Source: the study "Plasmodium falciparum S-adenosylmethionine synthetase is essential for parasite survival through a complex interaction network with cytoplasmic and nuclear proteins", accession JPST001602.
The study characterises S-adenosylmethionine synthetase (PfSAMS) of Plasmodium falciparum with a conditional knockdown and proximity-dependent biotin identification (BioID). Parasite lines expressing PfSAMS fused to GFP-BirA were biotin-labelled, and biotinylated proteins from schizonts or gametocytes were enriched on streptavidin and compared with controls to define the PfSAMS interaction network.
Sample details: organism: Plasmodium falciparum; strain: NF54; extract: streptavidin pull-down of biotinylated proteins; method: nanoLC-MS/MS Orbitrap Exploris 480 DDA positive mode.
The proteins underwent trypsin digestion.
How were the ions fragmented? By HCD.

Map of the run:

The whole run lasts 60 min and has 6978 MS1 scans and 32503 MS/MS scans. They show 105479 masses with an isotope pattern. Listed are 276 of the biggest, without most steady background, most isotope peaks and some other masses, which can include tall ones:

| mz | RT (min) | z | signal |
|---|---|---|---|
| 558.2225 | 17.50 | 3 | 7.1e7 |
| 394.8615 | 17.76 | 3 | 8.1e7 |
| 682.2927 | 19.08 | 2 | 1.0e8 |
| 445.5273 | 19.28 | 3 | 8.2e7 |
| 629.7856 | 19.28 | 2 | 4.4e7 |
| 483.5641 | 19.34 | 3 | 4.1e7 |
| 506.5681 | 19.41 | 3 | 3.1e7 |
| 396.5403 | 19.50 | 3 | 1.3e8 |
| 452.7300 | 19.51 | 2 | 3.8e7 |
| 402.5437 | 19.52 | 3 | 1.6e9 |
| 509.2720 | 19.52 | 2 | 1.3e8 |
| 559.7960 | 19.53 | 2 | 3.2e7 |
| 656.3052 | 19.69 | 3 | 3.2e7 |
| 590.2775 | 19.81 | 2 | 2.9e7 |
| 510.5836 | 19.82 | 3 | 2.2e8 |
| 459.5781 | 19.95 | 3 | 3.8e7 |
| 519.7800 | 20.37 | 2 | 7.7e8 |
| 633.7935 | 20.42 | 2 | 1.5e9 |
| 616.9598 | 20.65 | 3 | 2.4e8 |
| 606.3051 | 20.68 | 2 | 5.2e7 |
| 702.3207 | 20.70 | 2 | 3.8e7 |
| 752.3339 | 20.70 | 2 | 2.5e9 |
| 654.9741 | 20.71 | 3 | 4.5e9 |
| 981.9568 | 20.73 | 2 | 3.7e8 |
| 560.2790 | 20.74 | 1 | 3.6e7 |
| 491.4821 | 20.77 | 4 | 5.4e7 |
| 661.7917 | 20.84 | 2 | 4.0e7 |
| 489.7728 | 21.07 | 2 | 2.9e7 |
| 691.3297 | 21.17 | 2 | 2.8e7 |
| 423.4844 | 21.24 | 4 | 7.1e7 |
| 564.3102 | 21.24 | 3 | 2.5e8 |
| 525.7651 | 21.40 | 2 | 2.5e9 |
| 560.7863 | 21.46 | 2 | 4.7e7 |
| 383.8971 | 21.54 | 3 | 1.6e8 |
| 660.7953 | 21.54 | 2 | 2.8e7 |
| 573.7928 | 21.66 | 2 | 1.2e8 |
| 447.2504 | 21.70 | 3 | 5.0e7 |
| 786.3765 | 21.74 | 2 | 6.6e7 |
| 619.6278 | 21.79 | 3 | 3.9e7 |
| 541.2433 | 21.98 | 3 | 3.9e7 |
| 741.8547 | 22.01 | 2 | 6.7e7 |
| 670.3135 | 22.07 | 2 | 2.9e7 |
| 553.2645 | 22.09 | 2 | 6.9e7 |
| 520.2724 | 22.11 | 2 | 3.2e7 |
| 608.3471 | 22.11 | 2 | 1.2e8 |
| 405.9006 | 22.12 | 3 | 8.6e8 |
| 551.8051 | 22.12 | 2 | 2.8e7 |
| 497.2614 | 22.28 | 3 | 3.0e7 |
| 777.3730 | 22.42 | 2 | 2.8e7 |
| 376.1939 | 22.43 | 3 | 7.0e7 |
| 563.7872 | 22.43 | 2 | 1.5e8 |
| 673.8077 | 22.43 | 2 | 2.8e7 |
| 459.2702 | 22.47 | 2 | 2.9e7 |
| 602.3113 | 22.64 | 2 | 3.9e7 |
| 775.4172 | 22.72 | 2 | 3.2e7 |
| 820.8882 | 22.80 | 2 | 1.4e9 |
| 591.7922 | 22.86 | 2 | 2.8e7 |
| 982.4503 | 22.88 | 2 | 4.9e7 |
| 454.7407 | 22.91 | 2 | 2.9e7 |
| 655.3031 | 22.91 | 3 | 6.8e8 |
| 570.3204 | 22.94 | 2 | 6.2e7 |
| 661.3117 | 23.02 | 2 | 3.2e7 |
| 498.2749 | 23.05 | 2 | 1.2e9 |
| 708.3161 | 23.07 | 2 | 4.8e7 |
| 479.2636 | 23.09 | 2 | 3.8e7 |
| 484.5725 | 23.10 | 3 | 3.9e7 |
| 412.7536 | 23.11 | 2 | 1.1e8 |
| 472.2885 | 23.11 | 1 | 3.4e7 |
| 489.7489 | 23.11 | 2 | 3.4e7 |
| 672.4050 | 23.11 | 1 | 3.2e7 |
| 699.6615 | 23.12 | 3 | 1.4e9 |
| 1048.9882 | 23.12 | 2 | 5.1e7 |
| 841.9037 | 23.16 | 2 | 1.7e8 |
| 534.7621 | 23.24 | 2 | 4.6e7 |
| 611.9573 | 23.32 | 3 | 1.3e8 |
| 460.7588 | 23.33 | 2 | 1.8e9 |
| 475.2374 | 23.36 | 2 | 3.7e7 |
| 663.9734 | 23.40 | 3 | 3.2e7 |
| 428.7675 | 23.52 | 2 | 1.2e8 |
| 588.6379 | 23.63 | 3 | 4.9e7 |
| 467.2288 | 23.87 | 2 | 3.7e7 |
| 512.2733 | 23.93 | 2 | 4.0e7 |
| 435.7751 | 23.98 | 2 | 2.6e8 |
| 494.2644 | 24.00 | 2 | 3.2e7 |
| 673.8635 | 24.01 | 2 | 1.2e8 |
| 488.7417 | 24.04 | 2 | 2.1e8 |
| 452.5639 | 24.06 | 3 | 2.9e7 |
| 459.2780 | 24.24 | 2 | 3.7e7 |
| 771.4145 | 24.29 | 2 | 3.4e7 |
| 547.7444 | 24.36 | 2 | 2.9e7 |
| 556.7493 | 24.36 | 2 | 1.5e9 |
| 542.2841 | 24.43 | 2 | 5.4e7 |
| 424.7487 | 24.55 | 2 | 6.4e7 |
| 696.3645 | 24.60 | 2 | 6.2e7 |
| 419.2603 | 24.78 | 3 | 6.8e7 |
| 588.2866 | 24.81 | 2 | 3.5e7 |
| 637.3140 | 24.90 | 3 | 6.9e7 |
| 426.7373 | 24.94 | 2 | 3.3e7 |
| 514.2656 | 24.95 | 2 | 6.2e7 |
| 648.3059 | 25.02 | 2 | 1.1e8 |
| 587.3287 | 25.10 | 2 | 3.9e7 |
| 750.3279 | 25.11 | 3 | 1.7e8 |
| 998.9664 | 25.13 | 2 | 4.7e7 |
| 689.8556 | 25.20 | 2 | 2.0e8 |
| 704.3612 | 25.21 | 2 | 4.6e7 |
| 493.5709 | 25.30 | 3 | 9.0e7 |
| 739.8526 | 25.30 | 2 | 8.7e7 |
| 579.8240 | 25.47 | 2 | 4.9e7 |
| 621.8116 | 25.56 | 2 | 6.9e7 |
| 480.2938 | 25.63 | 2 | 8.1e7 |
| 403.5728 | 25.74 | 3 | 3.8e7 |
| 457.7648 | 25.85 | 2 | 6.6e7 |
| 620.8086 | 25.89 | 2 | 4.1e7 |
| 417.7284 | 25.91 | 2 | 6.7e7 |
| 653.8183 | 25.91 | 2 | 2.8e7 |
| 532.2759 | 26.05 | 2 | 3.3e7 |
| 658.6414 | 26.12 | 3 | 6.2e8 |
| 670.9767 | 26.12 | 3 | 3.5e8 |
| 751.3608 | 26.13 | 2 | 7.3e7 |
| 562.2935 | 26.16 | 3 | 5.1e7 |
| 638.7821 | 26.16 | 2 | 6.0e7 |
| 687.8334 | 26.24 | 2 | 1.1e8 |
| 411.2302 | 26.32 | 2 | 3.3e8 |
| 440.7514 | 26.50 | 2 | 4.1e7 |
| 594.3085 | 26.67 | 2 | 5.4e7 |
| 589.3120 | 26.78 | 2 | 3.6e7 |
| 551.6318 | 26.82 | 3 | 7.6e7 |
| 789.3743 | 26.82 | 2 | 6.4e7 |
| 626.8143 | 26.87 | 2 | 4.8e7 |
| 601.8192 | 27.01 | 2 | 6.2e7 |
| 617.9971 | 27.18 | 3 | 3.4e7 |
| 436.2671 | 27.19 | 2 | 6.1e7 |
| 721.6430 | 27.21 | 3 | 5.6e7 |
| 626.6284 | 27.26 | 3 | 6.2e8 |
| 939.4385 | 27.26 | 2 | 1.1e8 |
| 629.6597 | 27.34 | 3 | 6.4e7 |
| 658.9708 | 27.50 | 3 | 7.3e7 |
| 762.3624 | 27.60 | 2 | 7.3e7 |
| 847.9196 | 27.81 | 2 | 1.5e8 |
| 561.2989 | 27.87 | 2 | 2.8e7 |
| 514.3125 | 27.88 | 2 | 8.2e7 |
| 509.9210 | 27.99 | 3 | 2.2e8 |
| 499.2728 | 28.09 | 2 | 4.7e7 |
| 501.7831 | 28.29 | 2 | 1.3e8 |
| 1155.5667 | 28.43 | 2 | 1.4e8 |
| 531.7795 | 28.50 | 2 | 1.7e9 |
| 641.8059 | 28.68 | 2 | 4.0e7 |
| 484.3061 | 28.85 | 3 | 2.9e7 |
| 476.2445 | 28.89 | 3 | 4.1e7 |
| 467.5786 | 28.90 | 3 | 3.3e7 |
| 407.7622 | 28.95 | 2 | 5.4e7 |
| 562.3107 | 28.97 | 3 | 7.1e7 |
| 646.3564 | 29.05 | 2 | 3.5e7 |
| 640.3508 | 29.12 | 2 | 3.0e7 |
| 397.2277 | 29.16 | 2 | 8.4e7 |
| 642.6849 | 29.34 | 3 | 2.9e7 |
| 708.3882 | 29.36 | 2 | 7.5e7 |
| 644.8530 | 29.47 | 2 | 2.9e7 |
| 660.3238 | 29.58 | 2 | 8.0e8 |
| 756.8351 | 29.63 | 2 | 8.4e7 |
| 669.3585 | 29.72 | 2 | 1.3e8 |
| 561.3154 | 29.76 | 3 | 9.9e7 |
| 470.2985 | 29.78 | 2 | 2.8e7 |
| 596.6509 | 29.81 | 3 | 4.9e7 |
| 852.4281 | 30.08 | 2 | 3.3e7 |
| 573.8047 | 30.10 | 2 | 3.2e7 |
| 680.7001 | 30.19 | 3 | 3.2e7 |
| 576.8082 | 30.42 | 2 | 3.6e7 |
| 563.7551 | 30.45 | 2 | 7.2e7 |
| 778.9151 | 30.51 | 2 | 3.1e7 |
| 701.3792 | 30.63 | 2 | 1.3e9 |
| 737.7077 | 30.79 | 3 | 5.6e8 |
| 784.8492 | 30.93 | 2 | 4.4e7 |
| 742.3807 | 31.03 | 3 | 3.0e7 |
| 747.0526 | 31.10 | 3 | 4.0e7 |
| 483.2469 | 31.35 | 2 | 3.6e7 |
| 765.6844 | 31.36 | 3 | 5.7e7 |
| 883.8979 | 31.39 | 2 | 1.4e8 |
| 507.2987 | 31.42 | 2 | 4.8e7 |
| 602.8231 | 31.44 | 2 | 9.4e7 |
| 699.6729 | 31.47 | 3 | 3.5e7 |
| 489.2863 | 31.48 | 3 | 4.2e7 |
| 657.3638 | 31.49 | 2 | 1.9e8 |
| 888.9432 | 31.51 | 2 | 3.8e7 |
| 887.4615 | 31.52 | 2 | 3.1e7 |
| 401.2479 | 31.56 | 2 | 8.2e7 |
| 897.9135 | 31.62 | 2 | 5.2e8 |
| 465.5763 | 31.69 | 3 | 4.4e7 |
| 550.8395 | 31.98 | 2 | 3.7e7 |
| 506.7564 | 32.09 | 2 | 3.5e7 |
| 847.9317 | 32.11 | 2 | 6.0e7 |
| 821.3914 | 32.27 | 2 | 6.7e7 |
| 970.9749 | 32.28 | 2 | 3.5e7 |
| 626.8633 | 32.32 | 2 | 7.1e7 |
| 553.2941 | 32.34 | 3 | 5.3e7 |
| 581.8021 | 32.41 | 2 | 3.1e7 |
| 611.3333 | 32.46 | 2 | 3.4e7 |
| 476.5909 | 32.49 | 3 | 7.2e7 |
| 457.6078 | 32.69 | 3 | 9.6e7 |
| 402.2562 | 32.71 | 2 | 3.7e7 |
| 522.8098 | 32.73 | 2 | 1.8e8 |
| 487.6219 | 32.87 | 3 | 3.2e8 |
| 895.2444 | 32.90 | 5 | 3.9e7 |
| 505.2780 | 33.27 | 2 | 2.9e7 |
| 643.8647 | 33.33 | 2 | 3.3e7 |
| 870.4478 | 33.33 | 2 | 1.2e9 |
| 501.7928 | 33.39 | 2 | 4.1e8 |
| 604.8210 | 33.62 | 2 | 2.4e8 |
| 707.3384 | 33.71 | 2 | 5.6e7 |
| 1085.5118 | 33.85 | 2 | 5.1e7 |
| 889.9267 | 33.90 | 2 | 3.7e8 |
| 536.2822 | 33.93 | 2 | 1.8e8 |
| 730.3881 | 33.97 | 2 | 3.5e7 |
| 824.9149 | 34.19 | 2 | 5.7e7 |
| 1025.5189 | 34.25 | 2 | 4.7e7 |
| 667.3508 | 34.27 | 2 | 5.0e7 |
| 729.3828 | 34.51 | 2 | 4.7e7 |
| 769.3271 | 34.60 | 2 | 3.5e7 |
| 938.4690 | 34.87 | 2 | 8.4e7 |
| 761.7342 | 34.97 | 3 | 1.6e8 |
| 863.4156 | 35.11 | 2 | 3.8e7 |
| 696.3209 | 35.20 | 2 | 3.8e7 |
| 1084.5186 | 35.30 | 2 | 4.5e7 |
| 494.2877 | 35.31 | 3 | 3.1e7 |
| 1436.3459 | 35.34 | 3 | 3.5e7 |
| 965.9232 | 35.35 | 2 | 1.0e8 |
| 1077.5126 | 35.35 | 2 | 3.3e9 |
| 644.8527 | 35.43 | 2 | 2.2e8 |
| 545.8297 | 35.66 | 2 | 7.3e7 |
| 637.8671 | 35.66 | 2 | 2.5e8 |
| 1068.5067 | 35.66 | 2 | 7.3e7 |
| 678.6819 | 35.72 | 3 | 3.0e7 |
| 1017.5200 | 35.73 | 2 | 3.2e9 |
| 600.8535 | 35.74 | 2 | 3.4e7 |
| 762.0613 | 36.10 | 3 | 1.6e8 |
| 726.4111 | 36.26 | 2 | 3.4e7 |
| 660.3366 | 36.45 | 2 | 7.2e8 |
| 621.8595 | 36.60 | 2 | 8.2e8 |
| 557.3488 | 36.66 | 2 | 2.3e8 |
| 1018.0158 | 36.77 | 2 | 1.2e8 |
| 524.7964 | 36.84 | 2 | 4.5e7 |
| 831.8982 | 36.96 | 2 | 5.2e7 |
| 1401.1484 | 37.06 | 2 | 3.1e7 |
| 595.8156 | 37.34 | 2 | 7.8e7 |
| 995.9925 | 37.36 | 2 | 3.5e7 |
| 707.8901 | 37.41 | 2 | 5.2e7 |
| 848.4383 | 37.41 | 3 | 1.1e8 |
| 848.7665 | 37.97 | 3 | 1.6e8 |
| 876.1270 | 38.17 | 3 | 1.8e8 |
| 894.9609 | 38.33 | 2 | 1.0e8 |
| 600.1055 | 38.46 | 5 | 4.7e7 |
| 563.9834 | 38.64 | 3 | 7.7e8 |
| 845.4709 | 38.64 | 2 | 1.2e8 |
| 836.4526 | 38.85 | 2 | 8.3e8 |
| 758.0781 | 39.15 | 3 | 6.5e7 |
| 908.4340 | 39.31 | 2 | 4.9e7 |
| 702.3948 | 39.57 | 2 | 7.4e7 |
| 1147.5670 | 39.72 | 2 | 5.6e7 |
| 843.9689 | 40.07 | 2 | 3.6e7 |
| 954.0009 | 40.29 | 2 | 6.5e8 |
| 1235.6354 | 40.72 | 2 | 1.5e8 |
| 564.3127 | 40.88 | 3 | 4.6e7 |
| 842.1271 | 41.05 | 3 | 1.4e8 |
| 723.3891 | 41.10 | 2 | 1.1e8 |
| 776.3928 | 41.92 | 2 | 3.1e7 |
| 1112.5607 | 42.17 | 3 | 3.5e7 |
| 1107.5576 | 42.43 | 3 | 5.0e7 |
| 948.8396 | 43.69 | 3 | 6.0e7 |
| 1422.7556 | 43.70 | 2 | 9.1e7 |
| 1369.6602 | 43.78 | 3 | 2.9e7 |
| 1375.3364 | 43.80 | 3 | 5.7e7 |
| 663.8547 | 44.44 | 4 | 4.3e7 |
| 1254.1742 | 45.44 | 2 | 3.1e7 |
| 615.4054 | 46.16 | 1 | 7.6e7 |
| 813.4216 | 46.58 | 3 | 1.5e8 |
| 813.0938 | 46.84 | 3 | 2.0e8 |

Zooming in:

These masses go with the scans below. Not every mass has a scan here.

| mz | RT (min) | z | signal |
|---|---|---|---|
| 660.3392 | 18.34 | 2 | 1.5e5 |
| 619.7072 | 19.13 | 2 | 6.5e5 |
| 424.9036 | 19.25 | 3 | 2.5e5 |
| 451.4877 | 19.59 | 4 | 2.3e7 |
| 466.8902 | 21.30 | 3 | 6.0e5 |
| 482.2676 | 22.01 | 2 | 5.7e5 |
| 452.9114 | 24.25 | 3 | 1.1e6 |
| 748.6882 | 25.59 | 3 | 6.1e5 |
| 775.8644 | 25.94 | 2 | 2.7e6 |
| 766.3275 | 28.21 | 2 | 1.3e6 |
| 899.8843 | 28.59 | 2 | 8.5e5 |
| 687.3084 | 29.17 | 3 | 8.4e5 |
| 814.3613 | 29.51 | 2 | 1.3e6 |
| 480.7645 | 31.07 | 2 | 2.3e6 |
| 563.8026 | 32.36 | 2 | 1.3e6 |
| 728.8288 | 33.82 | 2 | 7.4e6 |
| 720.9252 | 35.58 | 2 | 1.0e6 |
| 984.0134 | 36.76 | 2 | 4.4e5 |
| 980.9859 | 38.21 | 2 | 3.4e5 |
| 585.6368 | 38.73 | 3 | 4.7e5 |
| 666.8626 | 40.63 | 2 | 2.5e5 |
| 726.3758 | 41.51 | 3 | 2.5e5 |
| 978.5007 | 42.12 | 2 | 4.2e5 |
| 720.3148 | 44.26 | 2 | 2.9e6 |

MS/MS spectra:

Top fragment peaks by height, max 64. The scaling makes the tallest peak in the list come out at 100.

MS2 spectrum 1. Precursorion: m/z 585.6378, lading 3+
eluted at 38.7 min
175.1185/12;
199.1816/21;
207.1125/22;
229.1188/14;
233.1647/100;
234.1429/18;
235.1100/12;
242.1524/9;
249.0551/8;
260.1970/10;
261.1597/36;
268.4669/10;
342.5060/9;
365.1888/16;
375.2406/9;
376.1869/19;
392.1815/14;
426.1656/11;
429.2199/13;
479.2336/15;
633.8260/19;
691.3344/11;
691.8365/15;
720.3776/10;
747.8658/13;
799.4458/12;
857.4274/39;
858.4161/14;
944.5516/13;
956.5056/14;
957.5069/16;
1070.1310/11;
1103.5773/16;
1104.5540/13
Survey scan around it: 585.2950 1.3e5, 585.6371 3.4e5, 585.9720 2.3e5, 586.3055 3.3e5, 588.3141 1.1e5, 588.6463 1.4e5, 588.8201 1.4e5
Matched peaks: y2 +SK (234.14), y3 +M (365.19), y4 +N (479.23), y6 +QI (720.38), y7 +H (857.43), y7^2 (429.22), y8 +V (956.51), y9 +F (1103.58), y10^2 +Y (633.83), y11^2 +D (691.33), y12^2 +I (747.87), b2 +IF (261.16), a2 (233.16), internal-ID (229.12), internal-QI (242.15), internal-FID (376.19), internal-IDY (392.18), internal-DYF (426.17), y11^2 M+1 (691.84), y8 M+1 (957.51)
Sequence: IFIDYFVHQINMSK (high)

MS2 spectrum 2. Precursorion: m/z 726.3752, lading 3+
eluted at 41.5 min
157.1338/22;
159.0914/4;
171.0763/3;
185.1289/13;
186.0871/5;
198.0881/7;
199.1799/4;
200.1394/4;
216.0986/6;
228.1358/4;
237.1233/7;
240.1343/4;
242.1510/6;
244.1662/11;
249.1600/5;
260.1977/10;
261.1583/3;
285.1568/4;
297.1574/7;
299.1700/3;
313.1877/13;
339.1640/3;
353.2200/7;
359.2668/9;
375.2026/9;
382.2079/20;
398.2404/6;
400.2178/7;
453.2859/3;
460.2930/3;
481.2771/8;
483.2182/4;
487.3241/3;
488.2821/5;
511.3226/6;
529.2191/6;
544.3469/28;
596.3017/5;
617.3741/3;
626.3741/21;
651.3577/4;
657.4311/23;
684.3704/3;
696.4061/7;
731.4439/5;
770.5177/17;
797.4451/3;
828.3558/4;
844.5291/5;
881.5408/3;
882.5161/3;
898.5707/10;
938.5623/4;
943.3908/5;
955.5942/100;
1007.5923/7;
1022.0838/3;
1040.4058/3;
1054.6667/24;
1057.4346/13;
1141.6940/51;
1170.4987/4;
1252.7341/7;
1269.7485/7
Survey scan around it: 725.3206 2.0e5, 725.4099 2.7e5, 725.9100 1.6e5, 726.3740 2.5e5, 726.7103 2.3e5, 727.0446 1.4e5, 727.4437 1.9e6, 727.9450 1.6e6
Matched peaks: y2 +PK (244.17), y6 (731.44), y7 +I (844.53), y8 +Y (1007.59), b7 (828.36), b8 +D (943.39), b9 +N (1057.43), b9^2 (529.22), b9-17 (1040.41)
Sequence: YANHNDLDNIYIFNIIPK (fairly high)

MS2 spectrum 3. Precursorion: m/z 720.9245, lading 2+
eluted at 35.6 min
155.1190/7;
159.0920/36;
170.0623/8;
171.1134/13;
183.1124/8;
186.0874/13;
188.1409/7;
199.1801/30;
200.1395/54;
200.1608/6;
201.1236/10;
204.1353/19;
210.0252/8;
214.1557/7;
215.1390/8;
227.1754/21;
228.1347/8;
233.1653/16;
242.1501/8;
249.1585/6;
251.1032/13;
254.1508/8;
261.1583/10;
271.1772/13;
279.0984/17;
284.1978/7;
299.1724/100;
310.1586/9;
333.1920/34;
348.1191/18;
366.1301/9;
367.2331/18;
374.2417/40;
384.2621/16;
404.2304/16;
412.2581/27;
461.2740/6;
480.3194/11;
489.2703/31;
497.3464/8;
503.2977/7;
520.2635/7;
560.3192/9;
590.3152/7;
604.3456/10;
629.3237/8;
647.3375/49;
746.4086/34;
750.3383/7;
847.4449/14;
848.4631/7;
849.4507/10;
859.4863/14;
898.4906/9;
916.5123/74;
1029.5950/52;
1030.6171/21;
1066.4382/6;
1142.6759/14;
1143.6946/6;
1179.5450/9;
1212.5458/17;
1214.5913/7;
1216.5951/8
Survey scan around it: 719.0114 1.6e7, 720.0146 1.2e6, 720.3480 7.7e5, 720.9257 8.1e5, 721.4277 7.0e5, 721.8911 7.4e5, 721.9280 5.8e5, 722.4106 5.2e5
Matched peaks: none made
Sequence: unknown

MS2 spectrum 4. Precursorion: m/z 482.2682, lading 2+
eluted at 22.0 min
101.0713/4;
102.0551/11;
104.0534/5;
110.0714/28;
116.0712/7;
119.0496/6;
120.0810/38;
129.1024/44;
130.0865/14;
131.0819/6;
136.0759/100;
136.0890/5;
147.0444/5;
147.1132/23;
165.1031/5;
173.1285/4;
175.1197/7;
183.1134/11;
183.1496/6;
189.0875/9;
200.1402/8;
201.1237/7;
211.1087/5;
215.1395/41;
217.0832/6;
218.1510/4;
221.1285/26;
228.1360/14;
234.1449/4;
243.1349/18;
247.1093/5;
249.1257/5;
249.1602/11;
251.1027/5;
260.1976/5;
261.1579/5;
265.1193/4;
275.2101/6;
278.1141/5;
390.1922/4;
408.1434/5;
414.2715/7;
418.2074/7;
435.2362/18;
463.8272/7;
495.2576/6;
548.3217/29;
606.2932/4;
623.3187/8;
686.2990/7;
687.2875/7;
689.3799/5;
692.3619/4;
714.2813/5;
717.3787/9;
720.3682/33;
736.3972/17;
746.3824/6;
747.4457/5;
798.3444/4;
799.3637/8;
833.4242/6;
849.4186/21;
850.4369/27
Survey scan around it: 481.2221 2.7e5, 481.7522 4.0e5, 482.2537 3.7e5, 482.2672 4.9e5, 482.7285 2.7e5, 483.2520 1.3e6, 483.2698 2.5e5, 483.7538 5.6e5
Matched peaks: y1 +K (147.11), y2 +A (218.15), y4 +NY (495.26), y5 +Q (623.32), y6 +L (736.40), y7 +N (850.44), b2 +IN (228.14), b6 (746.38), y1-18 (129.10), y1-17 (130.09), y2-17 (201.12), y5-17 (606.29), y7-17 (833.42), b2-17 (211.11), a2 (200.14), immonium Q (101.07), immonium Y (136.08)
Sequence: INLQNYAK (high)

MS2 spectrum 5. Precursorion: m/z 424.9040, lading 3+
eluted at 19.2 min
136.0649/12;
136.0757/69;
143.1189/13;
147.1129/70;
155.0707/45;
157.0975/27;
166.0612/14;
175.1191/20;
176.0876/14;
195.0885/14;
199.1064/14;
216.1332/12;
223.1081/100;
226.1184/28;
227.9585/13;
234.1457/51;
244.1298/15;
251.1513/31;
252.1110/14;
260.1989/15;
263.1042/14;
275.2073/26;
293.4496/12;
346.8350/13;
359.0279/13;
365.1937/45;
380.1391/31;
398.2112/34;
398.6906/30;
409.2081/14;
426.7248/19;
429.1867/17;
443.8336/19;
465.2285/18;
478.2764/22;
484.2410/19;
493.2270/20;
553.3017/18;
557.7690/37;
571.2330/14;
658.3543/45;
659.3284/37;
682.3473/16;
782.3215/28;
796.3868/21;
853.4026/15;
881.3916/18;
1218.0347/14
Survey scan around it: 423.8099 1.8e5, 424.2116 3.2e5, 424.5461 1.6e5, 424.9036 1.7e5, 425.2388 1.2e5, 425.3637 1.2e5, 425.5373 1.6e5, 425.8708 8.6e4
Matched peaks: y1 +K (147.11), y2 +K (275.21), y4 +YD (553.30), y5 +E (682.35), y6^2 +I (398.21), b2 +IH (251.15), b3 +N (365.19), b4 +L (478.28), immonium Y (136.08)
Sequence: IHNLIEYDKK (high)

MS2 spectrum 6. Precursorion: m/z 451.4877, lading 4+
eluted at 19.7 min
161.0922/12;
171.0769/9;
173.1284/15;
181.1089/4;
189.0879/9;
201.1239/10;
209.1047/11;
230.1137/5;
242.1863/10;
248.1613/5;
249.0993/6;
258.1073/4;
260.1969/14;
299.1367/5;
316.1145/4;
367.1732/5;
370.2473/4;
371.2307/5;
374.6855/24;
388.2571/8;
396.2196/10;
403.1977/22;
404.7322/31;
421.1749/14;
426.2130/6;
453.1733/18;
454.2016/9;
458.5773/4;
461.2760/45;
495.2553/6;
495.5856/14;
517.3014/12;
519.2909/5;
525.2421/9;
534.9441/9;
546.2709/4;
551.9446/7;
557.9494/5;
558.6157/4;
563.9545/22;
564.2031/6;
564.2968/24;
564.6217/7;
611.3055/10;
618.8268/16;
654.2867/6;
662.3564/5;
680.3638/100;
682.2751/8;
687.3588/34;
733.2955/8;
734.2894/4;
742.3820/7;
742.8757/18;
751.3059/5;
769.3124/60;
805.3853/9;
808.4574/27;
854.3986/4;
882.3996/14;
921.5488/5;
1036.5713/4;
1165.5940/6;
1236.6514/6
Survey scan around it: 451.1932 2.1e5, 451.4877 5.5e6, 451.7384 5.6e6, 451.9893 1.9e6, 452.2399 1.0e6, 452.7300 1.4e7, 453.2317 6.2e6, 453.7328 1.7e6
Matched peaks: none made
Sequence: no reliable match

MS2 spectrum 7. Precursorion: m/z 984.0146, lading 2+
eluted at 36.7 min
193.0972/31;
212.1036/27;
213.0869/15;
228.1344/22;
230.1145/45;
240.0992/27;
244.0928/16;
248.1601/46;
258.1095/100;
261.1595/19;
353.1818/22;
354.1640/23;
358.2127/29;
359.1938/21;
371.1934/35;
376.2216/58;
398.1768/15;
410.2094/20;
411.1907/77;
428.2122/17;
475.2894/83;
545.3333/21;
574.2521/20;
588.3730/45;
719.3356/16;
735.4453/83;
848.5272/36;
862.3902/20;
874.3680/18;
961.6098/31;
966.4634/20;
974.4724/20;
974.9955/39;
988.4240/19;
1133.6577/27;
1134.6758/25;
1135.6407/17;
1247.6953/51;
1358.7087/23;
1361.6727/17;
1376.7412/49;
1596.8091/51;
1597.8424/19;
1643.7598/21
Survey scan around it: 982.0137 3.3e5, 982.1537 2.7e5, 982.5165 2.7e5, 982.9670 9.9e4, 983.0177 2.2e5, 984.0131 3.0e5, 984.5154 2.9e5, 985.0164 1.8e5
Matched peaks: y2 +TK (248.16), y3 +Q (376.22), y4 +V (475.29), y5 +I (588.37), y6 +F (735.45), y7 +I (848.53), y8 +I (961.61), y10 +GD (1133.66), y11 +N (1247.70), y12 +E (1376.74), y14 +GY (1596.81), b2 +QE (258.11), b3 +I (371.19), b4 +G (428.21), y3-18 (358.21), y3-17 (359.19), b2-18 (240.10), b3-18 (353.18), b3-17 (354.16), b4-18 (410.21), b4-17 (411.19), b5-17 (574.25), b8-17 (874.37), a2 (230.11), precursor-18^2 (975.00), internal-VQ (228.13), internal-EN (244.09), internal-IF (261.16)
Sequence: QEIGYENGDIIFIVQTK (high)

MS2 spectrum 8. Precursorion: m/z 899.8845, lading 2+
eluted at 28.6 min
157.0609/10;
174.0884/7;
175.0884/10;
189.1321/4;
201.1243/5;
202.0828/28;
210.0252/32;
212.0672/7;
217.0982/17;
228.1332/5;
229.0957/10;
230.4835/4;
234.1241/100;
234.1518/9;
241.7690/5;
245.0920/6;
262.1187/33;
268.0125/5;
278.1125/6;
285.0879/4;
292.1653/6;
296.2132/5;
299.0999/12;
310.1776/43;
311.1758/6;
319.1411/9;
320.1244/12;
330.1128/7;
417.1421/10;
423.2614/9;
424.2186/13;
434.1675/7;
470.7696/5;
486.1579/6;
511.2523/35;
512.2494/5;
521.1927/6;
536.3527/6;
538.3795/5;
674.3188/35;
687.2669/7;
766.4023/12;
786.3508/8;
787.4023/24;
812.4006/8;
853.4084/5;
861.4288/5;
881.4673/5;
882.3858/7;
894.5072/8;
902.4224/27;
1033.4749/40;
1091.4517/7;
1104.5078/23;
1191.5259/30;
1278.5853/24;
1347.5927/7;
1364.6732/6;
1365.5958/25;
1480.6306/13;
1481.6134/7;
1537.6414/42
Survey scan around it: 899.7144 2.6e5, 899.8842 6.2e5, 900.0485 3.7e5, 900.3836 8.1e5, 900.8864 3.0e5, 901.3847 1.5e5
Matched peaks: y2 +YK (310.18), y3 +N (424.22), y4 +S (511.25), y5 +Y (674.32), y6 +L (787.40), y7 +D (902.42), y8 +M (1033.47), y9 +A (1104.51), y10 +S (1191.53), y11 +S (1278.59), y12 +S (1365.60), y13 +D (1480.63), y14 +G (1537.64), b2 +NF (262.12), b3 +G (319.14), b4 +D (434.17), b5 +S (521.19), y2-18 (292.17), y12-18 (1347.59), b2-17 (245.09), b4-17 (417.14), a2 (234.12), internal-SN-28 (174.09), internal-SN (202.08), internal-NY (278.11), internal-FGD (320.12)
Sequence: NFGDSSSAMDLYSNYK (high)

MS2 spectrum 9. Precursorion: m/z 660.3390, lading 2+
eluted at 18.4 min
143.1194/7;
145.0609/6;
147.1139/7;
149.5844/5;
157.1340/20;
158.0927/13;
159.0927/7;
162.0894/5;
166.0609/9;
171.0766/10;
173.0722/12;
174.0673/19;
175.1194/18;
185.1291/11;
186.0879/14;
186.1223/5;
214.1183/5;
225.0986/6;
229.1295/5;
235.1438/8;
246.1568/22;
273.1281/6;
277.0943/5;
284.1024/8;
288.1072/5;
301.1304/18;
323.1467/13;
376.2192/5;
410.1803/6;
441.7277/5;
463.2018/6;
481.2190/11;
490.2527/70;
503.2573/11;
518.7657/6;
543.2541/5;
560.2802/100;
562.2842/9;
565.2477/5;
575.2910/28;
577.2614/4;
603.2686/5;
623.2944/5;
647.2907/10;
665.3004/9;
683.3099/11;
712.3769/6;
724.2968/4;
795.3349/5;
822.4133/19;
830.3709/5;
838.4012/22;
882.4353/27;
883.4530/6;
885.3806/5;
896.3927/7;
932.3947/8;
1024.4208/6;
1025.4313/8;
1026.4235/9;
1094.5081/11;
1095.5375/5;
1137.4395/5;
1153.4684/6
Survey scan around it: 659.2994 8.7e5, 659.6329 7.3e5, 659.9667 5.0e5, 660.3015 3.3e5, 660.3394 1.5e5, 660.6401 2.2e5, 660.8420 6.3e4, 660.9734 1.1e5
Matched peaks: none made
Sequence: unidentified

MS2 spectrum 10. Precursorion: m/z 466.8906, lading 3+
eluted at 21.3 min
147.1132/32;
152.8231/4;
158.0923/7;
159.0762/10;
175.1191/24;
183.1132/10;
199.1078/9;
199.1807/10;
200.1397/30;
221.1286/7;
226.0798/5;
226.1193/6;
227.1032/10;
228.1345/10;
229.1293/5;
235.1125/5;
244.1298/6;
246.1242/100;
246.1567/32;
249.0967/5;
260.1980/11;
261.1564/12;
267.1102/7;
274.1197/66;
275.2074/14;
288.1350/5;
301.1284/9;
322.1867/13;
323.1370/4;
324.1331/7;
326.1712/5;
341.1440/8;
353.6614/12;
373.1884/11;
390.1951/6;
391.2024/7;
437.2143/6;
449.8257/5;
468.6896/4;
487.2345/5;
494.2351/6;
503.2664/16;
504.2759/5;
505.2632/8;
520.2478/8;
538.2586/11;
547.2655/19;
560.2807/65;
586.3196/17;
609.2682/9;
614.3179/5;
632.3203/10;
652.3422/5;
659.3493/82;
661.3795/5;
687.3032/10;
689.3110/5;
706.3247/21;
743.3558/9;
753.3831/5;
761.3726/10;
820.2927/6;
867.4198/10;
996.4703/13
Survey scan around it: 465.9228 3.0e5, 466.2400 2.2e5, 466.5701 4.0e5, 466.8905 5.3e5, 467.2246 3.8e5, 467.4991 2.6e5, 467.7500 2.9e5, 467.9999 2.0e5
Matched peaks: y1 +K (147.11), y2 +K (275.21), y4 +DD (505.26), y5 +F (652.34), y6 +T (753.38), y7 +N (867.42), y8 +E (996.47), y9^2 +P (547.27), b2 +GT (159.08), y4-18^2 (244.13), y9-18^2 (538.26), b3-18 (288.14)
Sequence: GTFPENTFDDKK (high)

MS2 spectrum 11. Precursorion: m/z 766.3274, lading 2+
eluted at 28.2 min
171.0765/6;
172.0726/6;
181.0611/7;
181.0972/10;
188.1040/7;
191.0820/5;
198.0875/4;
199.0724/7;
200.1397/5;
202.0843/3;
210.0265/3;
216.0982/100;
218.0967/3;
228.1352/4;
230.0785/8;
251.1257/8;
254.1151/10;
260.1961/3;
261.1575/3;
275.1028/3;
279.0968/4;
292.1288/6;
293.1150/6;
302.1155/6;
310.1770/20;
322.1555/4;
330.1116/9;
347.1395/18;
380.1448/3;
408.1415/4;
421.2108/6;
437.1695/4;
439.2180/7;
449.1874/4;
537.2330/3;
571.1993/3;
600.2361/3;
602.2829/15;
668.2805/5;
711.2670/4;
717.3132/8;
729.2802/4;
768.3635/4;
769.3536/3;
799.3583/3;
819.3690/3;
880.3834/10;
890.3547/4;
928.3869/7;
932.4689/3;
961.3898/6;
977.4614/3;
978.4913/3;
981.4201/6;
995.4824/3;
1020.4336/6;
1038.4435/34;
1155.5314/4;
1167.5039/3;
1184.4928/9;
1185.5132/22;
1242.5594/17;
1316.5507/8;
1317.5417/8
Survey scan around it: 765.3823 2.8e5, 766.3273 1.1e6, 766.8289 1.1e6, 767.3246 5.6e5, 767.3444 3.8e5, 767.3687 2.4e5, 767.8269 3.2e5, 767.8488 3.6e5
Matched peaks: y2 +YK (310.18), y3 +E (439.22), y4 +Y (602.28), y5 +D (717.31), y7 +TY (981.42), y8 +G (1038.44), y9 +F (1185.51), y10 +M (1316.55), b2 +TN (216.10), b3 +M (347.14), y3-18 (421.21), y8-18 (1020.43), y9-18 (1167.50), b2-18 (198.09), b2-17 (199.07), b3-17 (330.11), a2 (188.10), internal-YE-18 (275.10), internal-YD (279.10), internal-YE (293.12), internal-TYD (380.14), internal-DYE (408.14), internal-GTYD (437.17)
Sequence: TNMFGTYDYEYK (high)

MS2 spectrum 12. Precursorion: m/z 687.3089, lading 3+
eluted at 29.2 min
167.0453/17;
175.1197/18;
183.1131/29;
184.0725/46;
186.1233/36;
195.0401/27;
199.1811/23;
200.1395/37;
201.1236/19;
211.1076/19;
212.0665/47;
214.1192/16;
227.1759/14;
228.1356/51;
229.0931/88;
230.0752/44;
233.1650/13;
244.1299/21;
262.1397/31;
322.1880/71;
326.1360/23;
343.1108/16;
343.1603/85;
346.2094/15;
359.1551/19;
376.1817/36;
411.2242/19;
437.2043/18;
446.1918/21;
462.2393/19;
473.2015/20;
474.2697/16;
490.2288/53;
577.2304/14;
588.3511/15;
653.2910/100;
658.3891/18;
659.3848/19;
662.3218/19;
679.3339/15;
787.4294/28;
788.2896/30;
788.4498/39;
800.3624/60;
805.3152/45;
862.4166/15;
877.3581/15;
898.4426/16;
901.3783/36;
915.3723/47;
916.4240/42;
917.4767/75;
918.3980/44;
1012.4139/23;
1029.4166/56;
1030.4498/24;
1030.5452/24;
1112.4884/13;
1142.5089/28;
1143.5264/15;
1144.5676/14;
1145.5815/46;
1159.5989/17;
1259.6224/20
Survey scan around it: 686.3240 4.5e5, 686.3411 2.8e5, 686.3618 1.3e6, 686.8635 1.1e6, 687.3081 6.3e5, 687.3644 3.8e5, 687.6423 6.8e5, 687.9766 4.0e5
Matched peaks: y2 +DK (262.14), y3 +N (376.18), y4 +N (490.23), y5 +Y (653.29), y6 +F (800.36), y7 +D (915.37), y8 +N (1029.42), y9 +L (1142.51), y15^2 (916.42), b2 +NN (229.09), b7 (805.32), b8 +I (918.40), y2-18 (244.13), y3-17 (359.16), y4-17 (473.20), y8-17 (1012.41), b2-17 (212.07), b3-17 (343.11), b7-17 (788.29), b8-17 (901.38), precursor^2 (1030.45), internal-IL-28 (199.18), internal-LN-28 (200.14), internal-IL (227.18), internal-LN (228.14), internal-ND (230.08), internal-LND (343.16)
Sequence: NNMSDKDILNDFYNNDK (high)

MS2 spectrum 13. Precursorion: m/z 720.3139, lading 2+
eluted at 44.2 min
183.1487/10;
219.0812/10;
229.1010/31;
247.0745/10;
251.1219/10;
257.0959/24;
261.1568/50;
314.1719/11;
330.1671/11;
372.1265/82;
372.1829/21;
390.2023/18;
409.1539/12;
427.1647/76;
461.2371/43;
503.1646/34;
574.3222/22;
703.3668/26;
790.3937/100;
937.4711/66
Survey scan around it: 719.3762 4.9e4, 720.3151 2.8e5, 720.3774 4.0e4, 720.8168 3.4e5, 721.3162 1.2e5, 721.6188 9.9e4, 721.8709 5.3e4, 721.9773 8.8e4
Matched peaks: y2 +NK (261.16), y3 +E (390.20), y4 +A (461.24), y5 +L (574.32), y6 +E (703.37), y7 +S (790.39), y8 +F (937.47), b2 +C(pyrocam)L (257.10), b3 +D (372.13), b4 +M (503.16), y3-18 (372.18), a2 (229.10), internal-DM-28 (219.08), internal-DM (247.07), internal-ELA (314.17), internal-SEL (330.17)
Sequence: C(pyrocam)LDMFSELAENK (medium)

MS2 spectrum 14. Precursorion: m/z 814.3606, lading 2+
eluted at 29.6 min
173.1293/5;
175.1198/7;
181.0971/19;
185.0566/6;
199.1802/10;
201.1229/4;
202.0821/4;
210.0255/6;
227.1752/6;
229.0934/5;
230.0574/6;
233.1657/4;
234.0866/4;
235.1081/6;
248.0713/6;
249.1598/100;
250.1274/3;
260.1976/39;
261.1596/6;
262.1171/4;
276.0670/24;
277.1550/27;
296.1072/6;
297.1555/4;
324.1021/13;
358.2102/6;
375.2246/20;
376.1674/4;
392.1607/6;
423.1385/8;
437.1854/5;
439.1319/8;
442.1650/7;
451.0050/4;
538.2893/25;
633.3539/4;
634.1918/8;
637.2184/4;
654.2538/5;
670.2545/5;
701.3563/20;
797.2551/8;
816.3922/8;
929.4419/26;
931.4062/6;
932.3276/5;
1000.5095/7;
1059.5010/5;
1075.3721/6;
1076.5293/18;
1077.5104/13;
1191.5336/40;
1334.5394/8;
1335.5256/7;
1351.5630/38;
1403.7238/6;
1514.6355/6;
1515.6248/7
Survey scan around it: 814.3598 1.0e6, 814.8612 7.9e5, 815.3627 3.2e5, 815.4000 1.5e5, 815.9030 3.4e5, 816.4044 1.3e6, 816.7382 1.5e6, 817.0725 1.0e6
Matched peaks: y2 +LK (260.20), y3 +D (375.22), y4 +Y (538.29), y5 +Y (701.36), y7 +NN (929.44), y9 +DF (1191.53), y10 +C(cam) (1351.56), y11 +Y (1514.64), b2 +IY (277.16), b3 +C(cam) (437.19), y10-17 (1334.54), a2 (249.16), internal-NN (229.09), internal-C(cam)D-28 (248.07), internal-FN (262.12), internal-C(cam)D (276.07), internal-YC(cam)-28 (296.11), internal-YC(cam) (324.10), internal-NNY (392.16), internal-YC(cam)D (439.13), internal-YYD (442.17)
Sequence: IYC(cam)DFNNYYDLK (high)

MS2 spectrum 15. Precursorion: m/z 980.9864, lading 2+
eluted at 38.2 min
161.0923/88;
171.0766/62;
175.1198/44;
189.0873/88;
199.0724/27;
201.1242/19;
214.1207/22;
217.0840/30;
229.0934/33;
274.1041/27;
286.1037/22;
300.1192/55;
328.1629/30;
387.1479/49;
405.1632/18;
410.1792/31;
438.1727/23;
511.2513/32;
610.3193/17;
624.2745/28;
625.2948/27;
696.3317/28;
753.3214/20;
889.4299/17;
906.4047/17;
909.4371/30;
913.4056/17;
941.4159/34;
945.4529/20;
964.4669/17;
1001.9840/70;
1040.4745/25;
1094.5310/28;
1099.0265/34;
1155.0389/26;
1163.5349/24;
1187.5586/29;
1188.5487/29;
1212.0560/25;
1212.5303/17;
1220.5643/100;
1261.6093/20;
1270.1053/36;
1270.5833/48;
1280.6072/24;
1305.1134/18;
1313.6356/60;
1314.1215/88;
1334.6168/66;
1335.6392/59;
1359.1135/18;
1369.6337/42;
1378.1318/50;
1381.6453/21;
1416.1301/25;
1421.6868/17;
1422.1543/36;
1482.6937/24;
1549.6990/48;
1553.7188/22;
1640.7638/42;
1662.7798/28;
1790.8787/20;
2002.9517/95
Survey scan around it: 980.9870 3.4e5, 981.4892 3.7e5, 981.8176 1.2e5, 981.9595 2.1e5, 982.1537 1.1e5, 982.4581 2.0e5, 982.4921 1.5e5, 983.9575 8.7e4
Matched peaks: y4 (511.25), y5 +N (625.29), y6 +A (696.33), y8 +NV (909.44), y9 +M (1040.47), y10 +F (1187.56), y11 +F (1334.62), b2 +IS (201.12), b6-17 (610.32)
Sequence: ISVNNVFFMNVANNYSK (fairly high)

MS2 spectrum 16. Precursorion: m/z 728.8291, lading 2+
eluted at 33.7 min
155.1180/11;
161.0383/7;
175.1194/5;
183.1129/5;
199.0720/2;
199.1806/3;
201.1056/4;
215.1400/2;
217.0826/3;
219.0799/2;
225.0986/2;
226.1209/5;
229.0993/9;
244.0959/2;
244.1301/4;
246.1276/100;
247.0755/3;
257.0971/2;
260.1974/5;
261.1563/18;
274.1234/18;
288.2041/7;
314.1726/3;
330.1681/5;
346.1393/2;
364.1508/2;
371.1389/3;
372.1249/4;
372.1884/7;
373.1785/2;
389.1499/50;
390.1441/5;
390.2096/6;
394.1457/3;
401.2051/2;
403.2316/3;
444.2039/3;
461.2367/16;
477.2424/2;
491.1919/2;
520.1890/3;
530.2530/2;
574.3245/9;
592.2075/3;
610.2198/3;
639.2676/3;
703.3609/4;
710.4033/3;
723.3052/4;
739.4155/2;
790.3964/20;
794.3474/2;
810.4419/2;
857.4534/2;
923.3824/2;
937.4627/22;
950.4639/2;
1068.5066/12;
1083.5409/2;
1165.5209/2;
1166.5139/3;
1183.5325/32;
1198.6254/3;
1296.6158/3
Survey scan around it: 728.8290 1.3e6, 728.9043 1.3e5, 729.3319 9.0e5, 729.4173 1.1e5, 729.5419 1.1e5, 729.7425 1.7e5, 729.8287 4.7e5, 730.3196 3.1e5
Matched peaks: y2 +NK (261.16), y4 +AE (461.24), y5 +L (574.32), y6 +E (703.36), y7 +S (790.40), y8 +F (937.46), y9 +M (1068.51), y10 +D (1183.53), y11 +L (1296.62), b2 +C(cam)L (274.12), b3 +D (389.15), b4 +M (520.19), y2-17 (244.13), y3-18 (372.19), y10-18 (1165.52), y10-17 (1166.51), b3-18 (371.14), a2 (246.13), internal-SE-18 (199.07), internal-SE (217.08), internal-DM-28 (219.08), internal-DM (247.08), internal-ELA (314.17), internal-SEL (330.17), internal-FSE-18 (346.14), internal-FSE (364.15), internal-DMF (394.15), internal-SELA (401.21)
Sequence: C(cam)LDMFSELAENK (high)

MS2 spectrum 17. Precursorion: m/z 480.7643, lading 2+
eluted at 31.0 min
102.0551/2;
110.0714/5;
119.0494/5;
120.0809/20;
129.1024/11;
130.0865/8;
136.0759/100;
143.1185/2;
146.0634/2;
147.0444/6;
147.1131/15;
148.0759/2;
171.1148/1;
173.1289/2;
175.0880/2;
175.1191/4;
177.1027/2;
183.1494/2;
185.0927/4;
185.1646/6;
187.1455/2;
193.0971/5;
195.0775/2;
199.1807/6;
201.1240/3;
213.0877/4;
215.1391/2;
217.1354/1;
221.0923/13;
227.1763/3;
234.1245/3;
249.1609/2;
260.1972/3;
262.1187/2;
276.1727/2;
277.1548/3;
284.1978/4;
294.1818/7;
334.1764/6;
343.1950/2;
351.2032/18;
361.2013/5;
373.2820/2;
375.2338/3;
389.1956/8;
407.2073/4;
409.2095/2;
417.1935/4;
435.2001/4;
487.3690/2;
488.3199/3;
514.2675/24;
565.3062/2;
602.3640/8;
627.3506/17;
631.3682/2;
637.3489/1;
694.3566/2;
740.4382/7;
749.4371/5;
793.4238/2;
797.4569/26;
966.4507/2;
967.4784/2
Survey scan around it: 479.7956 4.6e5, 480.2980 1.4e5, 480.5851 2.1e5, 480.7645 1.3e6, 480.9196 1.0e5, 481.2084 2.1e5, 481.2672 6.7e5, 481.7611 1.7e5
Matched peaks: y1 +K (147.11), y2 +F (294.18), y3 +G (351.20), y4 +Y (514.27), y5 +I (627.35), y6 +I (740.44), y7 +G (797.46), b2 +YG (221.09), b3 +I (334.18), y1-18 (129.10), y1-17 (130.09), y2-18 (276.17), y2-17 (277.15), a2 (193.10), internal-GI-28 (143.12), internal-GI (171.11), internal-II-28 (199.18), internal-II (227.18), internal-GII (284.20), immonium F (120.08), immonium Y (136.08)
Sequence: YGIIYGFK (high)

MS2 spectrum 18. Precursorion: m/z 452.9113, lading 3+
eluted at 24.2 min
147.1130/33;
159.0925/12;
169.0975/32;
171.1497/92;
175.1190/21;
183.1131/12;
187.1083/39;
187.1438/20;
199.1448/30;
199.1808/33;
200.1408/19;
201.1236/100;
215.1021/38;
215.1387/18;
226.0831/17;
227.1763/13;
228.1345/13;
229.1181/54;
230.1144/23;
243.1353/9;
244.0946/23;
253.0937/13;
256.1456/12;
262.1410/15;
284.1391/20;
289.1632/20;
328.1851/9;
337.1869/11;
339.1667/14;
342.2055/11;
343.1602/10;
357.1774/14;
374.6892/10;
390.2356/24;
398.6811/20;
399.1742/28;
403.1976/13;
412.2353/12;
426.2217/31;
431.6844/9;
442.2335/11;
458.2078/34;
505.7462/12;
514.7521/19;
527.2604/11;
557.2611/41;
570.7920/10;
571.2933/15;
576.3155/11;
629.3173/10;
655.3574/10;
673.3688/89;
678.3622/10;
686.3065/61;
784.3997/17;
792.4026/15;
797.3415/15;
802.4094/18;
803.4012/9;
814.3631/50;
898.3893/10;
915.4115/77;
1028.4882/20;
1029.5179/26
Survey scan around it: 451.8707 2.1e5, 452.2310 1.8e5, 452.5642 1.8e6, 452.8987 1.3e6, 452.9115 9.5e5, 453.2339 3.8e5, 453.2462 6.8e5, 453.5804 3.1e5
Matched peaks: y1 +K (147.11), y2 +D (262.14), y3 +K (390.24), y4 +W (576.32), y5 +P (673.37), y5^2 (337.19), y6 +E (802.41), b2 +VV (199.14), b3 +E (328.19), b4 +N (442.23), y3-17^2 (187.11), y5-18 (655.36), y6-18 (784.40), y9-18^2 (570.79), a2 (171.15), internal-ENL-18 (339.17), internal-VEN (343.16), internal-ENL (357.18), internal-PWK (412.24), internal-PWKD (527.26), immonium W (159.09)
Sequence: VVENLEPWKDK (high)
Probably mixed in: VDILTQEMHNR, charge 3, m/z 452.56; its peaks: y1 (175.12), b2 (215.10), y2 (289.16), y3 (426.22), y4 (557.26), y5 (686.31), y6 (814.36), y7 (915.41)

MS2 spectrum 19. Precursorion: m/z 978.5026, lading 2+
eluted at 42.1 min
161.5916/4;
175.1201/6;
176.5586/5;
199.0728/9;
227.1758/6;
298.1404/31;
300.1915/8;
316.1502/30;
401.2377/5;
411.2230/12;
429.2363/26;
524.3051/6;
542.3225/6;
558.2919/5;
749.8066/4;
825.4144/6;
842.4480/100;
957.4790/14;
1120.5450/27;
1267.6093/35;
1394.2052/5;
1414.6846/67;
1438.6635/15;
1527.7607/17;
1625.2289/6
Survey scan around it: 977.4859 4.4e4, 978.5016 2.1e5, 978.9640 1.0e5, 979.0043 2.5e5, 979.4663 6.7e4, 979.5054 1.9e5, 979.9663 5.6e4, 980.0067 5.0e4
Matched peaks: y1 +R (175.12), y7 (842.45), y8 +D (957.48), y9 +Y (1120.55), y10 +F (1267.61), y11 +F (1414.68), y12 +I (1527.76), b3 +ESV (316.15), b4 +L (429.24), b5 +I (542.32), y7-17 (825.41), b2-18 (199.07), b3-18 (298.14), b4-18 (411.22), b5-18 (524.31), internal-LI (227.18), internal-SVL (300.19)
Sequence: ESVLIFFYDPNQNTLR (high)

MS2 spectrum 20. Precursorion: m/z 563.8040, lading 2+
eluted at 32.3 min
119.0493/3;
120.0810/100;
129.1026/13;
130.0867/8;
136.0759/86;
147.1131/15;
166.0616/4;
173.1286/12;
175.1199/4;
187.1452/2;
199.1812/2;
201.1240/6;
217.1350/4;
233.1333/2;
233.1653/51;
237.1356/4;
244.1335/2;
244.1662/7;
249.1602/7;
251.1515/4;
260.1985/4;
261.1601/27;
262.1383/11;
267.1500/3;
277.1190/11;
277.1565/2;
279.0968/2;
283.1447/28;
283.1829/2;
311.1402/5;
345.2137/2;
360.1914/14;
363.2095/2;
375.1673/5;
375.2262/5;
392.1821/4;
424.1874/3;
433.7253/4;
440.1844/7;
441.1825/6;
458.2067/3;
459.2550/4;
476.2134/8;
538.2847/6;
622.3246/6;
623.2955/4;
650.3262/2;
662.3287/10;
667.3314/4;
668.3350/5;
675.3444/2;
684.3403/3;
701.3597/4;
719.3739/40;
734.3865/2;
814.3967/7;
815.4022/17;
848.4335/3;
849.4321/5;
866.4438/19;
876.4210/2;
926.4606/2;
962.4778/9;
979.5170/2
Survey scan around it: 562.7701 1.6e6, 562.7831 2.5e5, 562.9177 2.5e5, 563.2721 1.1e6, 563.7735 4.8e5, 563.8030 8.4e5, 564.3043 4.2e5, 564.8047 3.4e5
Matched peaks: y1 +K (147.11), y2 +P (244.17), y3 +T (345.21), y4 +N (459.26), y5 +Y (622.32), y6 +P (719.37), y6^2 (360.19), y7 +F (866.44), y7^2 (433.73), b2 +FL (261.16), y1-18 (129.10), y1-17 (130.09), y6-18 (701.36), y7-18 (848.43), b8-18 (962.48), a2 (233.17), internal-PYN (375.17), internal-PYNT (476.21), immonium F (120.08), immonium Y (136.08)
Sequence: FLFPYNTPK (high)
Probably mixed in: YFFEYIDK, charge 2, m/z 562.77; its peaks: y2 (262.14), b2 (311.14), y3 (375.23), b3 (458.21), y4 (538.28), y5 (667.33), y6 (814.40)

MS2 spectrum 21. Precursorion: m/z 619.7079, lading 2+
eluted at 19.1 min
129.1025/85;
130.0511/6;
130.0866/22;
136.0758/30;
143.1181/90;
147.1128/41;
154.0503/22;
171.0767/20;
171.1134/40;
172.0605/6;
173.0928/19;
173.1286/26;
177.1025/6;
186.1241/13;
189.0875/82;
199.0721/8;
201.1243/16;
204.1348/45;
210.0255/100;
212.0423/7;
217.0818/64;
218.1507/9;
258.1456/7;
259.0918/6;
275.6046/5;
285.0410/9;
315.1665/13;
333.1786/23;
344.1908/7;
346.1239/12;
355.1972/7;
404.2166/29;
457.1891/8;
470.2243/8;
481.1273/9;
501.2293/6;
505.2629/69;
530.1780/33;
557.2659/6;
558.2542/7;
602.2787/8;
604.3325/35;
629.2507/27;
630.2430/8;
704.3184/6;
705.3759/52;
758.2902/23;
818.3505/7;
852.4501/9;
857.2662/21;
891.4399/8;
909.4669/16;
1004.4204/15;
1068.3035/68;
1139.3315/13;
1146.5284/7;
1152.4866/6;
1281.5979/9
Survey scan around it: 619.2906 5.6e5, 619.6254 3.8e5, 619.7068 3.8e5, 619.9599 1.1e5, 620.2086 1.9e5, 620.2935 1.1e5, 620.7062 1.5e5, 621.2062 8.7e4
Matched peaks: none made
Sequence: unknown
A peptide near this m/z would explain some peaks: SEETKENEGFTVTAEGK, charge 3, m/z 619.29; its peaks: y1 (147.11), y2 (204.13), b2 (217.08), y3 (333.18), b3 (346.12), y4 (404.22), y5 (505.26), y6 (604.33), y7 (705.38), b7 (818.35), y8 (852.45), y9 (909.47), b9 (1004.42), y12 (1281.60)

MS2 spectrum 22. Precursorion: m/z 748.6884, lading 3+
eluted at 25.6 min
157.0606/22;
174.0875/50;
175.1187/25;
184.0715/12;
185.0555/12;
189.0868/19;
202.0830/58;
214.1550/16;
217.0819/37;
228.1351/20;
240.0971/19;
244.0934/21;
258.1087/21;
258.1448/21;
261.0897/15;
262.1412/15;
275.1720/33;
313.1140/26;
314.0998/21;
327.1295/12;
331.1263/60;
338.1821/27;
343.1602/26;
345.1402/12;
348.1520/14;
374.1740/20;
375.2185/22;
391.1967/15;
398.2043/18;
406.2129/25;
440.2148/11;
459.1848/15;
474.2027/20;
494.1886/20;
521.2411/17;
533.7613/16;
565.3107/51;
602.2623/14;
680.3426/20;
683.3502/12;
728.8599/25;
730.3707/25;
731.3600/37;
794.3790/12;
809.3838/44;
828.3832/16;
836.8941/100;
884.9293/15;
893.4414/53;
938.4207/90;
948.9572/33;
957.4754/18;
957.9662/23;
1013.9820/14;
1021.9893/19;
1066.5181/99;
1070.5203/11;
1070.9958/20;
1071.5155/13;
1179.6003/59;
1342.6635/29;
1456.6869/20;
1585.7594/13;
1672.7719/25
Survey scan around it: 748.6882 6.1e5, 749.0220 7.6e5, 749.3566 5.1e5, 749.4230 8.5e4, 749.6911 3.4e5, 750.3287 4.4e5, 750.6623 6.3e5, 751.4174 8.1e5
Matched peaks: y1 +R (175.12), y2 +Y (338.18), y4 +NL (565.31), y5 +D (680.34), y6 +E (809.38), y7 +E (938.42), y8 +K (1066.52), y8^2 (533.76), y9 +I (1179.60), y10 +Y (1342.66), y11 +N (1456.69), y11^2 (728.86), y12 +E (1585.76), y13 +S (1672.77), y13^2 (836.89), y14^2 +I (893.44), y15^2 +Q (957.48), y16^2 +E (1021.99), b2 +NS (202.08), b3 +E (331.13), b4 +Q (459.18), y13-17^2 (828.38), y14-17^2 (884.93), y15-17^2 (948.96), b2-18 (184.07), b2-17 (185.06), b3-18 (313.11), b3-17 (314.10), a2 (174.09), internal-SE-28 (189.09), internal-SE (217.08), internal-NL (228.14), internal-EQ-18 (240.10), internal-EN (244.09), internal-EQ (258.11), internal-KE (258.14), internal-SEQ-18 (327.13), internal-DNL (343.16), internal-SEQ (345.14), internal-NYI (391.20), internal-SENY (494.19)
Sequence: NSEQISENYIKEEDNLYR (high)

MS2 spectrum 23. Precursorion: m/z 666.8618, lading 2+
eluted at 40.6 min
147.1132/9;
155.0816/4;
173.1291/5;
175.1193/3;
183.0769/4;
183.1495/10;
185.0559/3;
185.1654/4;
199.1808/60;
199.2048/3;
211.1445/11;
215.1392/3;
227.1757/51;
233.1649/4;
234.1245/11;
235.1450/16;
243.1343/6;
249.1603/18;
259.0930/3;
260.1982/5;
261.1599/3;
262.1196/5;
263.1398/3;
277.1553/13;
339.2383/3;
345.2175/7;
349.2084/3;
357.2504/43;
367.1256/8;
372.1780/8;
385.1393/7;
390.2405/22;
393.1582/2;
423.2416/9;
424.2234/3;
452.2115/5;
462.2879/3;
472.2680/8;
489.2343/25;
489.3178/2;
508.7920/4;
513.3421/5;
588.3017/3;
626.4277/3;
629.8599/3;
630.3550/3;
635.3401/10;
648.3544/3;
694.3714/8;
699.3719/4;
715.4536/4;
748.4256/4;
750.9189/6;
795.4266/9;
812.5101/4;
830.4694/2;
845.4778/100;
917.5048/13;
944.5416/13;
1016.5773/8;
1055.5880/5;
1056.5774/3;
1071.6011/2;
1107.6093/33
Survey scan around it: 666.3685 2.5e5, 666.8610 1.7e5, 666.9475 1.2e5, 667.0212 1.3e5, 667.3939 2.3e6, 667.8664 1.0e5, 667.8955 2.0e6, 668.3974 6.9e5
Matched peaks: y1 +K (147.11), y2 +I (260.20), y5 +GPV (513.34), y6 +I (626.43), y7 +W (812.51), y9 +MQ (1071.60), b2 +NF (262.12), b3 +M (393.16), a2 (234.12)
Sequence: NFMQWIGPVIK (medium); or NFMQWIGVPIK (very low)
The order of two neighbouring residues is in doubt.
Probably mixed in: LIYVPLYDPLK, charge 2, m/z 667.39; its peaks: b2 (227.18), y3 (357.25), b3 (390.24), y5 (635.34), y6 (748.43), y7 (845.48), y9 (1107.61)

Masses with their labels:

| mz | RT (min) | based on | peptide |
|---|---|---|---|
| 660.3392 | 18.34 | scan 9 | unknown |
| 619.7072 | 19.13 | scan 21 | unknown |
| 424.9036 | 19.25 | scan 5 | IHNLIEYDKK |
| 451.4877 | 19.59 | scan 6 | unknown |
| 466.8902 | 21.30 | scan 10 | GTFPENTFDDKK |
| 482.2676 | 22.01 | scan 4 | INLQNYAK |
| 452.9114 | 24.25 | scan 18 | VVENLEPWKDK |
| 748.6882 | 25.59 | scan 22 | NSEQISENYIKEEDNLYR |
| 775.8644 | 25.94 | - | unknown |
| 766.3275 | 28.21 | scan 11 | TNMFGTYDYEYK |
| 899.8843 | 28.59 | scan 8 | NFGDSSSAMDLYSNYK |
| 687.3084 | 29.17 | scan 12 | NNMSDKDILNDFYNNDK |
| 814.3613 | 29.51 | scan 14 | IYC(cam)DFNNYYDLK |
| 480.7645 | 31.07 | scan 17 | YGIIYGFK |
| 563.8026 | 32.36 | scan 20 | FLFPYNTPK |
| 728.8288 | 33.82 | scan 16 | C(cam)LDMFSELAENK |
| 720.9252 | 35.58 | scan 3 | unknown |
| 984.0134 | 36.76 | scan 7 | QEIGYENGDIIFIVQTK |
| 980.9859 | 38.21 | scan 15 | ISVNNVFFMNVANNYSK |
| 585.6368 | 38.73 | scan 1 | IFIDYFVHQINMSK |
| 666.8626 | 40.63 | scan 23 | NFMQWIGPVIK (uncertain) |
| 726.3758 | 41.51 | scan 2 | YANHNDLDNIYIFNIIPK |
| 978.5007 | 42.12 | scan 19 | ESVLIFFYDPNQNTLR |
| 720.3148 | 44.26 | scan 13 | C(pyrocam)LDMFSELAENK (uncertain) |